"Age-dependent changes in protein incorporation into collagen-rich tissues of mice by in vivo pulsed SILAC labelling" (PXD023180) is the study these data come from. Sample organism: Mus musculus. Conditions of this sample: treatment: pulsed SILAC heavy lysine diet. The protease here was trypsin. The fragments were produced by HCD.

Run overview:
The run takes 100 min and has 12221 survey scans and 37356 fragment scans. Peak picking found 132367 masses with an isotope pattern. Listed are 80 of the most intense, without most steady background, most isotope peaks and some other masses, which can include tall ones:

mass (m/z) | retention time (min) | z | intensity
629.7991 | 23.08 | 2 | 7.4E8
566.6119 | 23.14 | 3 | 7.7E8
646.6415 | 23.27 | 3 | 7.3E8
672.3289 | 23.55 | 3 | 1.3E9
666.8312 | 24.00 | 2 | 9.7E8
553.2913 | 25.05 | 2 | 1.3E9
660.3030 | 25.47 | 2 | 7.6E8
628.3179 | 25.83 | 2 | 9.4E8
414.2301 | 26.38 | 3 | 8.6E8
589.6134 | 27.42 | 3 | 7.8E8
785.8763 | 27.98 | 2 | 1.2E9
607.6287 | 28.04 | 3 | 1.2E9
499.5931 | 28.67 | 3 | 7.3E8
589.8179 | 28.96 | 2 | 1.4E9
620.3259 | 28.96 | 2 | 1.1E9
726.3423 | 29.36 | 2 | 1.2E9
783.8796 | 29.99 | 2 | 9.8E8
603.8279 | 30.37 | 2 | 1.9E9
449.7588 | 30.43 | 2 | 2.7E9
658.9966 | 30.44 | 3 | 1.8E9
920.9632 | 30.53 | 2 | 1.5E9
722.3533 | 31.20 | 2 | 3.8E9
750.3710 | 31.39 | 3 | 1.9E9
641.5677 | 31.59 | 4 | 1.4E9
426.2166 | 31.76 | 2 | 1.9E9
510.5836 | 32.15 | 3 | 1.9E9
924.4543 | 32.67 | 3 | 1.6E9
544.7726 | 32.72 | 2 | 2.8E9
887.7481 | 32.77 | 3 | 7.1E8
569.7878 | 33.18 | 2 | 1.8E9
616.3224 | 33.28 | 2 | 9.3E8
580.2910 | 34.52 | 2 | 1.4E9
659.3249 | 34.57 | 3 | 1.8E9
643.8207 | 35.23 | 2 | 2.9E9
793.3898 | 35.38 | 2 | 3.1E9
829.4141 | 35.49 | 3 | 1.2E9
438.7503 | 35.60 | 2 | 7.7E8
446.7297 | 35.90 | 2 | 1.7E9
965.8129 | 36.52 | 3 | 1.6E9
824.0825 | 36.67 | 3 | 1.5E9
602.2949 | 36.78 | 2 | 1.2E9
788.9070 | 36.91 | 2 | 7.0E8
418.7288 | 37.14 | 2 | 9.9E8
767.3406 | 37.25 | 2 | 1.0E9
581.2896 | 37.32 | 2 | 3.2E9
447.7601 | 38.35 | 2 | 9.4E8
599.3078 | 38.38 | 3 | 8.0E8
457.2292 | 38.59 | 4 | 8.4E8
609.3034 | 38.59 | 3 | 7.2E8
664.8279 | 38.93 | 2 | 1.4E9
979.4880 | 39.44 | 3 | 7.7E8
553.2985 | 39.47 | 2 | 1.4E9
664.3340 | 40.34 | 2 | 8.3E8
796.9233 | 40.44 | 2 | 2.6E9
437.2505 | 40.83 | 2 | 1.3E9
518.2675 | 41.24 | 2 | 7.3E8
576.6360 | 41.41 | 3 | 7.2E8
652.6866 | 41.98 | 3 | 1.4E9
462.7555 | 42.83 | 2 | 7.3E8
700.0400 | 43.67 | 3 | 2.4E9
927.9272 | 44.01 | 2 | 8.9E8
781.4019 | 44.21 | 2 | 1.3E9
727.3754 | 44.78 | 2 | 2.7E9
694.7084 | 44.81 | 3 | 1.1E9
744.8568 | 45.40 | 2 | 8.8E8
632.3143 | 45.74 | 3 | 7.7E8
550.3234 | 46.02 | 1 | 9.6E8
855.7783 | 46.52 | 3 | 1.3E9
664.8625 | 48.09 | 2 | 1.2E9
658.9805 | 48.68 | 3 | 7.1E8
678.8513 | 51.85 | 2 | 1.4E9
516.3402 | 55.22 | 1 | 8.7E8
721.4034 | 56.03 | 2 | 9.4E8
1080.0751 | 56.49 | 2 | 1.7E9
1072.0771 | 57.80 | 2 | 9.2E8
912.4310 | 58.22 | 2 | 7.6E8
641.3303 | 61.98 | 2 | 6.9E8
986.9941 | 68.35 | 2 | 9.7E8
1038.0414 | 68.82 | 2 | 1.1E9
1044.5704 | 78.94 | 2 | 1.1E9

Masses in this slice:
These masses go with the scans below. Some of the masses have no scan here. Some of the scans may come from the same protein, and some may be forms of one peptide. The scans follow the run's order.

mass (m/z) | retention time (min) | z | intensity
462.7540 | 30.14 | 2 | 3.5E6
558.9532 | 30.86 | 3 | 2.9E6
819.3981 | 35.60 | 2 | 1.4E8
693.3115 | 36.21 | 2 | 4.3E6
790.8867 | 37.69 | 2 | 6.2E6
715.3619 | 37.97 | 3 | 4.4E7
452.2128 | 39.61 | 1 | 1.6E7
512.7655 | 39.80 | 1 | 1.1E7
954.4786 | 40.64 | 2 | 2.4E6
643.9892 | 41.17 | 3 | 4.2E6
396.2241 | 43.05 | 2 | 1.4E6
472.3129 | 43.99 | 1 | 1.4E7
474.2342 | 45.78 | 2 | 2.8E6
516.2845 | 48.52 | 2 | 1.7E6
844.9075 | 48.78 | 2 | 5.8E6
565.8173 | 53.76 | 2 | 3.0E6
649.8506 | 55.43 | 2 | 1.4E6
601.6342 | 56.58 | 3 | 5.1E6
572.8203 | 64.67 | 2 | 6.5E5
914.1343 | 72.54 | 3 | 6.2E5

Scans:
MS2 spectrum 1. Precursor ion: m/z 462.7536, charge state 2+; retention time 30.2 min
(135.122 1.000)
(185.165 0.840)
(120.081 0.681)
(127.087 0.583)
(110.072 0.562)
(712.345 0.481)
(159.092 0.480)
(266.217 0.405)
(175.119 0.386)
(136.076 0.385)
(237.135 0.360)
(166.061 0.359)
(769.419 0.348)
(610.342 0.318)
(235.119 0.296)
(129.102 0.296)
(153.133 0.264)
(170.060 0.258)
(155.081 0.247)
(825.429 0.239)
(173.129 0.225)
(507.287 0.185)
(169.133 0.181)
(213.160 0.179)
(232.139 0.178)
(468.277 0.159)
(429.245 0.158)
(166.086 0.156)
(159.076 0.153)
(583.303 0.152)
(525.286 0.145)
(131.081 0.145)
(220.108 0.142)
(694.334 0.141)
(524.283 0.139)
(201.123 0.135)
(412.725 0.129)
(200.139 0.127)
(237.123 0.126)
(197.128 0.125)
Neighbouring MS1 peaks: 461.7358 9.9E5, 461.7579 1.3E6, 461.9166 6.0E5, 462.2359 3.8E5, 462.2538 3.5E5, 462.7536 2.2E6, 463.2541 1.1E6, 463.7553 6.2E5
Top candidate: VLEDSDLK(+6) (very high)
From: Endoplasmic reticulum chaperone BiP (Hspa5, P20029)
Identified fragments: {"y1": 153.133, "y2": 266.217, "y4": 468.277, "y5": 583.303, "y6": 712.345, "y7": 825.429, "b2": 213.160, "y1-H2O": 135.122, "y6-H2O": 694.334, "a2": 185.165}

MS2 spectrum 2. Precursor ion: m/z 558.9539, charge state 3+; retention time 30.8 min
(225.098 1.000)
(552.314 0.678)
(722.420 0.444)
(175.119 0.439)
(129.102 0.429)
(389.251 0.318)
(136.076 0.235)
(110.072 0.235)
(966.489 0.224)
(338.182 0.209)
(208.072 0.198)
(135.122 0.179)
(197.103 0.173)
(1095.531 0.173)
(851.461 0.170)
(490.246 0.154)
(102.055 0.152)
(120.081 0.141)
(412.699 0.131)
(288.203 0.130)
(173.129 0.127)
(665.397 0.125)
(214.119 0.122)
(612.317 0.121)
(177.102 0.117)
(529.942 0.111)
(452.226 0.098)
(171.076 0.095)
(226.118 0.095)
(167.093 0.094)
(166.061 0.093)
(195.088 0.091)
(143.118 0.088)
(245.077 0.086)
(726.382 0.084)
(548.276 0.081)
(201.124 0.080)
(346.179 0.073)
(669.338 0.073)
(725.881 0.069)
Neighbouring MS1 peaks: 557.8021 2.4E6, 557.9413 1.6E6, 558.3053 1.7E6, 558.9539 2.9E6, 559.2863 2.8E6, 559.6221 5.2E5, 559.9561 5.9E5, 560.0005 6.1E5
Top candidate: SHLNKEDEGLYTIR (very high)
From: Myomesin-1 (Myom1, Q62234)
Identified fragments: {"y1": 175.119, "y2": 288.203, "y3": 389.251, "y4": 552.314, "y5": 665.397, "y6": 722.420, "y7": 851.461, "y8": 966.489, "y9": 1095.531, "y10^2+": 612.317, "y11^2+": 669.338, "y12^2+": 725.881, "y13^3+": 529.942, "b2": 225.098, "b3": 338.182, "b4": 452.226, "b7^2+": 412.699, "b6-H2O^2+": 346.179, "a2": 197.103, "int(ED)": 245.077, "Imm-E": 102.055, "Imm-H": 110.072, "Imm-Y": 136.076, "y12^2+ isotope": 726.382}

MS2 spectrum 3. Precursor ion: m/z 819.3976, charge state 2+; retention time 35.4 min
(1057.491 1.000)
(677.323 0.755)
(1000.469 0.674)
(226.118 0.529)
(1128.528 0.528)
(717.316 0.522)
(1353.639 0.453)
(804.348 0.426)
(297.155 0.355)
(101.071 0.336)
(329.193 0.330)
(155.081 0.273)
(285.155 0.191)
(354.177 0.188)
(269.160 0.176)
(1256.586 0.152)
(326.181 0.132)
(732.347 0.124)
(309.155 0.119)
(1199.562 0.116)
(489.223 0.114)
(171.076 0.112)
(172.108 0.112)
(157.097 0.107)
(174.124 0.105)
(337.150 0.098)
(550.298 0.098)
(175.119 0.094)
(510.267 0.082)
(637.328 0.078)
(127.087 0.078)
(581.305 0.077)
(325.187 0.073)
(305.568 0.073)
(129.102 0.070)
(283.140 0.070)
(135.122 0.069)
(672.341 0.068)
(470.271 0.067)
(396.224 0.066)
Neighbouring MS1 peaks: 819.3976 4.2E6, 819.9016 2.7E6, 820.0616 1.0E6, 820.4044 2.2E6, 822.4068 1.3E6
Top candidate: VGQPGAAGPVSPMC(cam)PGR (very high)
From: Alpha-2-HS-glycoprotein (Ahsg, P29699)
Identified fragments: {"y1": 175.119, "y3": 329.193, "y4": 489.223, "y6": 717.316, "y7": 804.348, "y9": 1000.469, "y10": 1057.491, "y11": 1128.528, "y12": 1199.562, "y13": 1256.586, "y14": 1353.639, "y14^2+": 677.323, "b2": 157.097, "b3": 285.155, "b6": 510.267, "b7": 581.305, "y15-H2O^2+": 732.347, "a2": 129.102, "int(PG-CO)": 127.087, "int(PG)": 155.081, "int(QP)": 226.118, "int(GQP)": 283.140, "int(PGAA)": 297.155, "int(AGPV)": 325.187, "int(QPGA)": 354.177, "Imm-Q": 101.071}

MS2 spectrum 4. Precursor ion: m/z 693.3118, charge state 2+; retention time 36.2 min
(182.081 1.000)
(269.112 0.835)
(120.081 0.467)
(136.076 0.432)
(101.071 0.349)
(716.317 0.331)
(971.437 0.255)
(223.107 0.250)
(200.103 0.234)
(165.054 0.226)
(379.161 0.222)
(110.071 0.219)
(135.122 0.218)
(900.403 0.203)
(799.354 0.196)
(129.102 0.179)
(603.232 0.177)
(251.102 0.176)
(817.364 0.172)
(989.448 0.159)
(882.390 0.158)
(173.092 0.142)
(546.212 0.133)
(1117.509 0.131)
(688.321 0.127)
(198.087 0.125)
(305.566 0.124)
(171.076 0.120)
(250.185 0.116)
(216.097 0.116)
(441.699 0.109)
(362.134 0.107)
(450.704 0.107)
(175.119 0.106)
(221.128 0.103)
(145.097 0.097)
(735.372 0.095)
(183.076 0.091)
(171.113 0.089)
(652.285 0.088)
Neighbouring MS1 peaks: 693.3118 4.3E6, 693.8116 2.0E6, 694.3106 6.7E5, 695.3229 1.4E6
Top candidate: FTC(cam)HGLTTAQSY (very high)
From: Myomesin-1 (Myom1, Q62234)
Identified fragments: {"y1": 182.081, "y2": 269.112, "b4": 546.212, "b5": 603.232, "b6": 716.317, "b7": 817.364, "b9": 989.448, "b10": 1117.509, "y2-H2O": 251.102, "y3-H2O": 379.161, "b7-H2O": 799.354, "b8-H2O": 900.403, "b8-H2O^2+": 450.704, "b9-H2O": 971.437, "a2": 221.128, "a6": 688.321, "int(TA-CO)": 145.097, "int(GL)": 171.113, "int(TA)": 173.092, "int(QS-H2O)": 198.087, "int(AQ)": 200.103, "int(QS)": 216.097, "Imm-Q": 101.071, "Imm-H": 110.071, "Imm-F": 120.081, "Imm-Y": 136.076}

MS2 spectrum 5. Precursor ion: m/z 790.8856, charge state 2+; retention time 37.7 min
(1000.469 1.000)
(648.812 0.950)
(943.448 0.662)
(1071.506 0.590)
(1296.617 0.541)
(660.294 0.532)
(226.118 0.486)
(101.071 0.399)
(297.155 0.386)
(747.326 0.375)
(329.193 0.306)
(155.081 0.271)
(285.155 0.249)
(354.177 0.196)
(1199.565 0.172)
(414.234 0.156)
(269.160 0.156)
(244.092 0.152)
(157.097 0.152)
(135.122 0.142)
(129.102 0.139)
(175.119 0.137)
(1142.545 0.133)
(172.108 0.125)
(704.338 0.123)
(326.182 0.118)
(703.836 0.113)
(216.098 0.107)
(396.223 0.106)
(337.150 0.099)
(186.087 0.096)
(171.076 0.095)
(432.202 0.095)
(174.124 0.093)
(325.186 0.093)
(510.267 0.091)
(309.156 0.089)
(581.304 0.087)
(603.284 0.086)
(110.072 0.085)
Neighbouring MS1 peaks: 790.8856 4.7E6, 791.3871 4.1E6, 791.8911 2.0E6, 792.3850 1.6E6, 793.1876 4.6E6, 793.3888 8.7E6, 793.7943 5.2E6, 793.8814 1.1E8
Compared with scan 3, this peptide measures about 57.02 Da lighter. Shared peaks include that scan's b2, b3, b6, b7, y1 and y3. Moved by the same mass: that scan's y4 to 432.202, y6 to 660.294, y7 to 747.326, y9 to 943.448, y10 to 1000.469.
Top candidate: VGQPGAAGPVSPMCPGR (very high)
From: Alpha-2-HS-glycoprotein (Ahsg, P29699)
Identified fragments: {"y1": 175.119, "y3": 329.193, "y4": 432.202, "y6": 660.294, "y7": 747.326, "y9": 943.448, "y10": 1000.469, "y11": 1071.506, "y12": 1142.545, "y13": 1199.565, "y14": 1296.617, "y14^2+": 648.812, "b2": 157.097, "b3": 285.155, "b6": 510.267, "b7": 581.304, "y15-H2O^2+": 703.836, "a2": 129.102, "int(PG)": 155.081, "int(GQ)": 186.087, "int(QP)": 226.118, "int(PGAA)": 297.155, "int(AGPV)": 325.186, "int(QPGA)": 354.177, "Imm-Q": 101.071, "y15-H2O^2+ isotope": 704.338}

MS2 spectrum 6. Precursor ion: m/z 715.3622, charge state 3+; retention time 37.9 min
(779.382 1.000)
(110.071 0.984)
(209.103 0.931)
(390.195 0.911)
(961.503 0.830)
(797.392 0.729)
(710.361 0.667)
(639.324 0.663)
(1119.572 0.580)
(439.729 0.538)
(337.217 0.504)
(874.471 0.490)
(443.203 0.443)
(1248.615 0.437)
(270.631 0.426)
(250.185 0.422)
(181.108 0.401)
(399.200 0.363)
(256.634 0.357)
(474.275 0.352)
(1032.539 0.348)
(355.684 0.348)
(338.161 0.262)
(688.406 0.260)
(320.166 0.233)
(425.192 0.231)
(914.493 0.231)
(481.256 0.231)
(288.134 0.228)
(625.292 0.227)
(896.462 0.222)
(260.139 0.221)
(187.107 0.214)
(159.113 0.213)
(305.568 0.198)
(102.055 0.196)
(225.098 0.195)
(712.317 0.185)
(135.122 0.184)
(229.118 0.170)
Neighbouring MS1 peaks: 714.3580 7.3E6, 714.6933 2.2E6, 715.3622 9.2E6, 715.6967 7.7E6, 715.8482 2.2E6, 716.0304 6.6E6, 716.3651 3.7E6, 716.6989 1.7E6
Top candidate: HAFSPVASVESASGETLHSPK(+6) (very high)
From: Alpha-2-HS-glycoprotein (Ahsg, P29699)
Identified fragments: {"y2": 250.185, "y3": 337.217, "y4": 474.275, "y6": 688.406, "y8": 874.471, "y9": 961.503, "y9^2+": 481.256, "y10": 1032.539, "y11": 1119.572, "y12": 1248.615, "b2": 209.103, "b4": 443.203, "b5^2+": 270.631, "b6": 639.324, "b6^2+": 320.166, "b7": 710.361, "b7^2+": 355.684, "b8": 797.392, "b8^2+": 399.200, "b9": 896.462, "y1-H2O": 135.122, "b3-H2O": 338.161, "b4-H2O": 425.192, "b8-H2O": 779.382, "b8-H2O^2+": 390.195, "b9-H2O^2+": 439.729, "a2": 181.108, "int(SV-CO)": 159.113, "int(SV)": 187.107, "int(HS)": 225.098, "int(VE)": 229.118, "Imm-E": 102.055, "Imm-H": 110.071}

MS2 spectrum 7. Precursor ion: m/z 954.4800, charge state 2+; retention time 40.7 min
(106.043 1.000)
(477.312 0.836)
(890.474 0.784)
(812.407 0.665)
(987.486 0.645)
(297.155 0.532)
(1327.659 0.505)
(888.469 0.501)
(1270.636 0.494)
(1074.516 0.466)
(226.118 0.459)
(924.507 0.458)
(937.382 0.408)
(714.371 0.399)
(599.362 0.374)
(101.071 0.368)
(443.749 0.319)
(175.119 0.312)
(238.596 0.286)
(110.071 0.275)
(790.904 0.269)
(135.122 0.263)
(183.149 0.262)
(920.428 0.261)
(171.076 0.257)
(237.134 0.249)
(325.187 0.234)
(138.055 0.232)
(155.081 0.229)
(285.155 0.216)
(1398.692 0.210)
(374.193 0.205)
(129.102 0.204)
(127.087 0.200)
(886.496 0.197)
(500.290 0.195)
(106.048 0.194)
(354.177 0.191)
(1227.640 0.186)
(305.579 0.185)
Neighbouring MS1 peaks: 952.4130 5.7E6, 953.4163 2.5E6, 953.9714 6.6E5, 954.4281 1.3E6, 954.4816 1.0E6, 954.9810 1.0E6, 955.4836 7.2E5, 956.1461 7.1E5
Top candidate: VGQPGAAGPVSPMC(cam)PGR(cit)IR (low)
From: Alpha-2-HS-glycoprotein (Ahsg, P29699), if the peptide is right
Identified fragments: {"y1": 175.119, "y5": 599.362, "y8": 987.486, "y9": 1074.516, "y11": 1270.636, "y12": 1327.659, "y13": 1398.692, "y16^2+": 812.407, "b3": 285.155, "a2": 129.102, "int(PGA)": 226.118, "int(PGAA)": 297.155, "int(AGPV)": 325.187, "int(QPGA)": 354.177, "Imm-Q": 101.071}

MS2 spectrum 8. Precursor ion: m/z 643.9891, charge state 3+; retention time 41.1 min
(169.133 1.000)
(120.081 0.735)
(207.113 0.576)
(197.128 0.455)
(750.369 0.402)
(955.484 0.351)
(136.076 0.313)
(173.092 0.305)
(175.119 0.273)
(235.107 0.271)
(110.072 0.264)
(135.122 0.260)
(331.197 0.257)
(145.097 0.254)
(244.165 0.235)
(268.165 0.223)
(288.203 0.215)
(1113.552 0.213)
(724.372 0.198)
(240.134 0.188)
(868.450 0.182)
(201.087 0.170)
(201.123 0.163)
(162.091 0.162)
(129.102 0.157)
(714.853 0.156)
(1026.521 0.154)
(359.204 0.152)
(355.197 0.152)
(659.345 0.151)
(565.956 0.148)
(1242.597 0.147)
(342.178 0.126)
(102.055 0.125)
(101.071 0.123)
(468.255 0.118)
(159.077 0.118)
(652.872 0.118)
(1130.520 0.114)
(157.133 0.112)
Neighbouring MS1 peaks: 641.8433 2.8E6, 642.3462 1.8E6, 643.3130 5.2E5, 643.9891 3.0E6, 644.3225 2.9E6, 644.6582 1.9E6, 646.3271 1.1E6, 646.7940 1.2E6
Top candidate: FSPVASVESASGETLHSPK (very high)
From: Alpha-2-HS-glycoprotein (Ahsg, P29699)
Identified fragments: {"y2": 244.165, "y3": 331.197, "y4": 468.255, "y8": 868.450, "y9": 955.484, "y10": 1026.521, "y11": 1113.552, "y12": 1242.597, "y14^2+": 714.853, "y15^2+": 750.369, "y17^3+": 565.956, "b2": 235.107, "y1-H2O": 129.102, "a2": 207.113, "int(AS)": 159.077, "int(PV-CO)": 169.133, "int(PV)": 197.128, "int(PVA)": 268.165, "int(SPVA)": 355.197, "Imm-E": 102.055, "Imm-H": 110.072, "Imm-F": 120.081}

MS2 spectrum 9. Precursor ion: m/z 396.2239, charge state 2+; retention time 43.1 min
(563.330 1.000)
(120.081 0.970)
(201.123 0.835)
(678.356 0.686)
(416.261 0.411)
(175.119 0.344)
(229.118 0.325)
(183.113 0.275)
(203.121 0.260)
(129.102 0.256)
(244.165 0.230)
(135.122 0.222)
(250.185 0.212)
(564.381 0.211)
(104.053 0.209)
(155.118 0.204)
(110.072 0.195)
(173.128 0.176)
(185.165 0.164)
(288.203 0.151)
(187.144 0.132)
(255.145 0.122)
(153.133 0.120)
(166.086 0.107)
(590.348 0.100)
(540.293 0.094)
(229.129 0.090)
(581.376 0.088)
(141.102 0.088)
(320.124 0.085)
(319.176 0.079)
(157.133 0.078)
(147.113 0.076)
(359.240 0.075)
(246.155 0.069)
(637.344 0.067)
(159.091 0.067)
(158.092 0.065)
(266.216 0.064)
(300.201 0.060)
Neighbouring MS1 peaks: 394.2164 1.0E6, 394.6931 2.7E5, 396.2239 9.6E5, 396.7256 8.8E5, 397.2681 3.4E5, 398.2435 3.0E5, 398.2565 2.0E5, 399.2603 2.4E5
Top candidate: LDFGLAR (high)
From: Mitogen-activated protein kinase 14 (Mapk14, P47811) (or a close relative)
Identified fragments: {"y1": 175.119, "y2": 246.155, "y3": 359.240, "y4": 416.261, "y5": 563.330, "y6": 678.356, "b2": 229.118, "y1-NH3": 158.092, "y2-NH3": 229.129, "a2": 201.123, "int(DFG)": 320.124, "Imm-F": 120.081}

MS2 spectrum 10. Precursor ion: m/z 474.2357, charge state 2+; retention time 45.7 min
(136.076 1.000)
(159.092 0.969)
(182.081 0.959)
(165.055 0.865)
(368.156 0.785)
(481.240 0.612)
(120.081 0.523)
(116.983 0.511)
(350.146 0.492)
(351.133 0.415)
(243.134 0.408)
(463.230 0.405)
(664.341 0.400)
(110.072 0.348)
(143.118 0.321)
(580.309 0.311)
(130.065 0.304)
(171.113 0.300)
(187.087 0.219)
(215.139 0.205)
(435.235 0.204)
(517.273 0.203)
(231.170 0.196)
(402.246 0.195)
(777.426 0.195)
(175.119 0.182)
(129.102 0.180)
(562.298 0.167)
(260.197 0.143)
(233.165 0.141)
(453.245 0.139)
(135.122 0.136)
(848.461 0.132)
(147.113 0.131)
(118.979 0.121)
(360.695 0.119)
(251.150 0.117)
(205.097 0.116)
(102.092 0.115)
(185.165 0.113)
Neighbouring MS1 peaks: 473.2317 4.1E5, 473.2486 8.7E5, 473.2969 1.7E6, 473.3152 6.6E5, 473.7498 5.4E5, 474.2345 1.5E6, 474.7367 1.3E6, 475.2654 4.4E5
Top candidate: ETHIVWY (high)
From: Myomesin-1 (Myom1, Q62234)
Identified fragments: {"y1": 182.081, "b3": 368.156, "b4": 481.240, "b5": 580.309, "b3-H2O": 350.146, "b4-H2O": 463.230, "b5-H2O": 562.298, "a4": 453.245, "int(HI)": 251.150, "Imm-H": 110.072, "Imm-Y": 136.076, "Imm-W": 159.092}

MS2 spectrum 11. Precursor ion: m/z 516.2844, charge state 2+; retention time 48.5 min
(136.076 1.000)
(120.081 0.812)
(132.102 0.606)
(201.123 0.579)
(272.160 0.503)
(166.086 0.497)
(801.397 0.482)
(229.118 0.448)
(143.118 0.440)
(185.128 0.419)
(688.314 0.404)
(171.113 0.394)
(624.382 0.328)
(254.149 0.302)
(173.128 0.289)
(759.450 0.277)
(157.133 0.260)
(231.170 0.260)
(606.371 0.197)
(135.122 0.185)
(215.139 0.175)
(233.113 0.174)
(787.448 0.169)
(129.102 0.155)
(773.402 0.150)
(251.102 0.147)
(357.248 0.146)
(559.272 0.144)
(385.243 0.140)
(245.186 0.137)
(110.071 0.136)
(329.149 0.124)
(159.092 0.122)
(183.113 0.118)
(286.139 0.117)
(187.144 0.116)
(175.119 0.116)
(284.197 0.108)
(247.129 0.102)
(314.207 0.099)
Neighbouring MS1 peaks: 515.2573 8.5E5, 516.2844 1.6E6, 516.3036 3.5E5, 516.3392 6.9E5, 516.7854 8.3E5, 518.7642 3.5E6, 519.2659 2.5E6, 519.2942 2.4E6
Top candidate: KSDIDEIVL (very high)
From: Endoplasmic reticulum chaperone BiP (Hspa5, P20029)
Identified fragments: {"y1": 132.102, "y2": 231.170, "b5": 559.272, "b6": 688.314, "b7": 801.397, "a7": 773.402}

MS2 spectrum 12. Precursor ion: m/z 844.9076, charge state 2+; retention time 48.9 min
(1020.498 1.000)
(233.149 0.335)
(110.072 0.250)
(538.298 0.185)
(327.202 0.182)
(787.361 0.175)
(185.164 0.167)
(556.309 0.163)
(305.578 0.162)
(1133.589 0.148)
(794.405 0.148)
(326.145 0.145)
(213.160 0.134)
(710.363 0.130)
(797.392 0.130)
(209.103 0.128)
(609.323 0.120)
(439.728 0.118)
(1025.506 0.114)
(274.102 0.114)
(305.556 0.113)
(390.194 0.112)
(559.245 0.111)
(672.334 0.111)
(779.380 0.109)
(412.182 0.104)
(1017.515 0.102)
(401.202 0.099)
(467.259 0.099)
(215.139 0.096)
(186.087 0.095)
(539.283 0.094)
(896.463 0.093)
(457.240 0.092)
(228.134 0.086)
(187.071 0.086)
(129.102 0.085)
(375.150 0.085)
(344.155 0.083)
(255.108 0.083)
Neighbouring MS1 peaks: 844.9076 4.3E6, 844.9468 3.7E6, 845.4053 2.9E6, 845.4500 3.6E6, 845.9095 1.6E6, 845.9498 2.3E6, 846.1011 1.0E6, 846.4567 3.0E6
Relative to scan 6, the neutral mass is about 455.26 Da lighter. Recurring here: scan 6's b2, b7, b8 and b9. Shifted by that mass: that scan's y6 to 233.149 (y2 here).
Top candidate: HAFSPVASVESASGETL (high)
From: Alpha-2-HS-glycoprotein (Ahsg, P29699)
Identified fragments: {"y2": 233.149, "b2": 209.103, "b7": 710.363, "b8": 797.392, "b9": 896.463, "b10": 1025.506, "y2-H2O": 215.139, "y4-H2O": 401.202, "b8-H2O": 779.380, "b8-H2O^2+": 390.194, "b9-H2O^2+": 439.728, "int(SGE)": 274.102, "int(ESAS)": 375.150, "Imm-H": 110.072}

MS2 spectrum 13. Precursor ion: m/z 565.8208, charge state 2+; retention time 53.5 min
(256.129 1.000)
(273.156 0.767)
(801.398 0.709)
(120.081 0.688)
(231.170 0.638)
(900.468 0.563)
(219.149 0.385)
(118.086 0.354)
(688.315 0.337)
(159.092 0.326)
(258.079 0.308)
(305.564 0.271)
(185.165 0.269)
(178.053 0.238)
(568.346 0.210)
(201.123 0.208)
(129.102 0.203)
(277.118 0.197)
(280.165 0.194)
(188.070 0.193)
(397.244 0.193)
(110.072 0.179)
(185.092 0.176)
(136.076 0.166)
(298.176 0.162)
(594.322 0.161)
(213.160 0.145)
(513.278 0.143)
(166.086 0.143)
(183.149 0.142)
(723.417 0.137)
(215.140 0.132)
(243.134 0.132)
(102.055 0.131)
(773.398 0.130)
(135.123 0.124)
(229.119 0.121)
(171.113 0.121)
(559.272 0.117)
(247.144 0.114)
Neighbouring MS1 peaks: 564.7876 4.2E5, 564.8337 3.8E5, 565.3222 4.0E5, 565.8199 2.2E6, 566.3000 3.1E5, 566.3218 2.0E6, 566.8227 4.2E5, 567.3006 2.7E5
Compared with scan 11, this peptide measures about 99.07 Da heavier. Recurring here: that scan's b5, b6 and b7. Shifted by that mass: scan 11's y1 to 231.170 (y2 here).
Top candidate: KSDIDEIVLV (very high)
From: Endoplasmic reticulum chaperone BiP (Hspa5, P20029)
Identified fragments: {"y1": 118.086, "y2": 231.170, "b5": 559.272, "b6": 688.315, "b7": 801.398, "b8": 900.468, "y2-H2O": 213.160, "Imm-E": 102.055}

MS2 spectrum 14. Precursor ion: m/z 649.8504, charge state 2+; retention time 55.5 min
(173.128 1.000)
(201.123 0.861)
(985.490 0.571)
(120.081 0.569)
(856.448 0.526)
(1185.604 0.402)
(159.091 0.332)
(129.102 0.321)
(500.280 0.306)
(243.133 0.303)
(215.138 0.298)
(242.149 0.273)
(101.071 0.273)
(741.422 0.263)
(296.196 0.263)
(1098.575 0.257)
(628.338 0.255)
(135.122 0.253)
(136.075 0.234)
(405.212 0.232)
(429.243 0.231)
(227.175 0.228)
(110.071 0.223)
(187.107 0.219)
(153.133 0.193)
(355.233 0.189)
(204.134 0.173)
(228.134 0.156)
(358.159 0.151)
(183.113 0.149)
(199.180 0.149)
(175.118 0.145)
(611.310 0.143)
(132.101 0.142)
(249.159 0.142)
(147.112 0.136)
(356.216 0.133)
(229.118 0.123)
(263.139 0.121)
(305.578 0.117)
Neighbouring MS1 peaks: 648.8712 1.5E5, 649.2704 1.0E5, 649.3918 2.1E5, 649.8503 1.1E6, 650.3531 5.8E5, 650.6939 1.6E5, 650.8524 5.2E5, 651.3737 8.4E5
Top candidate: ISLEDIQAFEK(+6) (very high)
From: DnaJ homolog subfamily C member 9 (Dnajc9, Q91WN1)
Identified fragments: {"y1": 153.133, "y3": 429.243, "y4": 500.280, "y5": 628.338, "y6": 741.422, "y7": 856.448, "y8": 985.490, "y9": 1098.575, "y10": 1185.604, "b2": 201.123, "y1-H2O": 135.122, "y5-NH3": 611.310, "b2-H2O": 183.113, "b3-H2O": 296.196, "a2": 173.128, "int(LE-CO)": 215.138, "int(DI)": 229.118, "int(IQ)": 242.149, "int(LE)": 243.133, "int(LED)": 358.159, "Imm-Q": 101.071, "Imm-F": 120.081}

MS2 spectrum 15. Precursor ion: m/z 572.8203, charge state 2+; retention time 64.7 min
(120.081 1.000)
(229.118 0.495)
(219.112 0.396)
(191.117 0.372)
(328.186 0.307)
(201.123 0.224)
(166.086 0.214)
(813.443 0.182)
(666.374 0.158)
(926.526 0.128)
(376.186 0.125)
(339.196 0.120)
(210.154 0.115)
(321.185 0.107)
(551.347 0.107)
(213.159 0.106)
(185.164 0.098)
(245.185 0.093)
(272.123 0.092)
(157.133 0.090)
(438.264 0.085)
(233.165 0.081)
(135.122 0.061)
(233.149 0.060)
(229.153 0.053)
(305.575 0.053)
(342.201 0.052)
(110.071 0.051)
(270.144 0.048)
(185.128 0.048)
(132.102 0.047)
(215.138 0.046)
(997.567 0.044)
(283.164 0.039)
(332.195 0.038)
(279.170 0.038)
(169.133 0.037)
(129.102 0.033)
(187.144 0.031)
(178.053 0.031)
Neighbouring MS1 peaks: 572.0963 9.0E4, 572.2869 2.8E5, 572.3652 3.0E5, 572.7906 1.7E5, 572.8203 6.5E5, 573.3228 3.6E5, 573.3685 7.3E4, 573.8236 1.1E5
Top candidate: FALFDLVEGK(+6) (very high)
From: Myomesin-1 (Myom1, Q62234)
Identified fragments: {"y2": 210.154, "y3": 339.196, "y4": 438.264, "y5": 551.347, "y6": 666.374, "y7": 813.443, "y8": 926.526, "y9": 997.567, "b2": 219.112, "b3": 332.195, "y1-H2O": 135.122, "y3-H2O": 321.185, "a2": 191.117, "int(AL-CO)": 157.133, "int(AL)": 185.128, "int(LV-CO)": 185.164, "int(DL-CO)": 201.123, "int(LV)": 213.159, "int(DL)": 229.118, "int(DLV)": 328.186, "int(LVE)": 342.201, "int(LFD)": 376.186, "Imm-F": 120.081}

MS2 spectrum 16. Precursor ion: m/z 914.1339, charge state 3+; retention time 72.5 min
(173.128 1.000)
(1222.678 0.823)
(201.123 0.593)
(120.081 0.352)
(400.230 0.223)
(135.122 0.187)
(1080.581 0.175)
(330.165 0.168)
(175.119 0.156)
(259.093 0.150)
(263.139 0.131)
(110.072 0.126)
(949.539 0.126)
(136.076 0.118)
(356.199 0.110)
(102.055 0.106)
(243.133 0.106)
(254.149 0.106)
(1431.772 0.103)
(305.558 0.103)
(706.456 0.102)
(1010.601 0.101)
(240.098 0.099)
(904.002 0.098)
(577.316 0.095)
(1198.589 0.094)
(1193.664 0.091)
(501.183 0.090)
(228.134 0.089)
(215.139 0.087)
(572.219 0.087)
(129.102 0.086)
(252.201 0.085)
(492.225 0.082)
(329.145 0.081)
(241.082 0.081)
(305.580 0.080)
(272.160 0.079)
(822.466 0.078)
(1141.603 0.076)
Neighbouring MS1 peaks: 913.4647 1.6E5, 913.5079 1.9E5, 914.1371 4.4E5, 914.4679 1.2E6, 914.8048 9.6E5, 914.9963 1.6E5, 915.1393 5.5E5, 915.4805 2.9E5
Top candidate: SLEEFNDVYLVTHLMGADLNNIVK(+6) (high)
From: Mitogen-activated protein kinase 14 (Mapk14, P47811)
Identified fragments: {"y2": 252.201, "y6": 706.456, "y9": 949.539, "y10": 1080.581, "y11": 1193.664, "y13": 1431.772, "y15^2+": 822.466, "y16^2+": 904.002, "y20^2+": 1141.603, "b2": 201.123, "b3": 330.165, "y1-H2O": 135.122, "a2": 173.128, "int(LE-CO)": 215.139, "int(LN)": 228.134, "int(EE-H2O)": 241.082, "int(LE)": 243.133, "int(EE)": 259.093, "int(VY)": 263.139, "int(NDV)": 329.145, "Imm-E": 102.055, "Imm-H": 110.072, "Imm-F": 120.081, "Imm-Y": 136.076}

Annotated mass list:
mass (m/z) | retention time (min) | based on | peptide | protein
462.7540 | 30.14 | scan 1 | VLEDSDLK(+6) | Hspa5
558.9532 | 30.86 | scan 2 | SHLNKEDEGLYTIR | Myom1
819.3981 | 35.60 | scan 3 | VGQPGAAGPVSPMC(cam)PGR | Ahsg
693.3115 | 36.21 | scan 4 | FTC(cam)HGLTTAQSY | Myom1
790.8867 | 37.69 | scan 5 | VGQPGAAGPVSPMCPGR | Ahsg
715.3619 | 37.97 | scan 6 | HAFSPVASVESASGETLHSPK(+6) | Ahsg
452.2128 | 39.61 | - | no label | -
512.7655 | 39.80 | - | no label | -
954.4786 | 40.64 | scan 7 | VGQPGAAGPVSPMC(cam)PGR(cit)IR (only a guess) | Ahsg, if the peptide is right
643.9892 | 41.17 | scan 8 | FSPVASVESASGETLHSPK | Ahsg
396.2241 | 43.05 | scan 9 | LDFGLAR | Mapk14 (or a close relative)
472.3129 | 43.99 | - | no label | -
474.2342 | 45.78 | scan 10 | ETHIVWY | Myom1
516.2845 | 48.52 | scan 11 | KSDIDEIVL | Hspa5
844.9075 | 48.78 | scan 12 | HAFSPVASVESASGETL | Ahsg
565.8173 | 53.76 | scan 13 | KSDIDEIVLV | Hspa5
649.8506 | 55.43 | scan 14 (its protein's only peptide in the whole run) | ISLEDIQAFEK(+6) | Dnajc9 (rests on one peptide)
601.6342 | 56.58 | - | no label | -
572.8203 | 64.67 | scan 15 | FALFDLVEGK(+6) | Myom1
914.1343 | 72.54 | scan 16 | SLEEFNDVYLVTHLMGADLNNIVK(+6) | Mapk14

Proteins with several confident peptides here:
- Scans 1, 11 and 13: 3 peptides of Endoplasmic reticulum chaperone BiP (Hspa5, P20029). These scans cover residues 346-363 of its 655 residues.
- Scans 2, 4, 10 and 15: 4 peptides of Myomesin-1 (Myom1, Q62234). These scans cover residues 450-463, 677-686, 776-787 and 1368-1374 of its 1667 residues.
- Scans 3, 5, 6, 8 and 12: 4 peptides of Alpha-2-HS-glycoprotein (Ahsg, P29699). These scans cover residues 302-339 of its 345 residues. Scan 7 may belong here too.
- Scans 9 and 16: 2 peptides of Mitogen-activated protein kinase 14 (Mapk14, P47811). These scans cover residues 95-118 and 167-173 of its 360 residues. 1 of the peptides could also come from a close relative.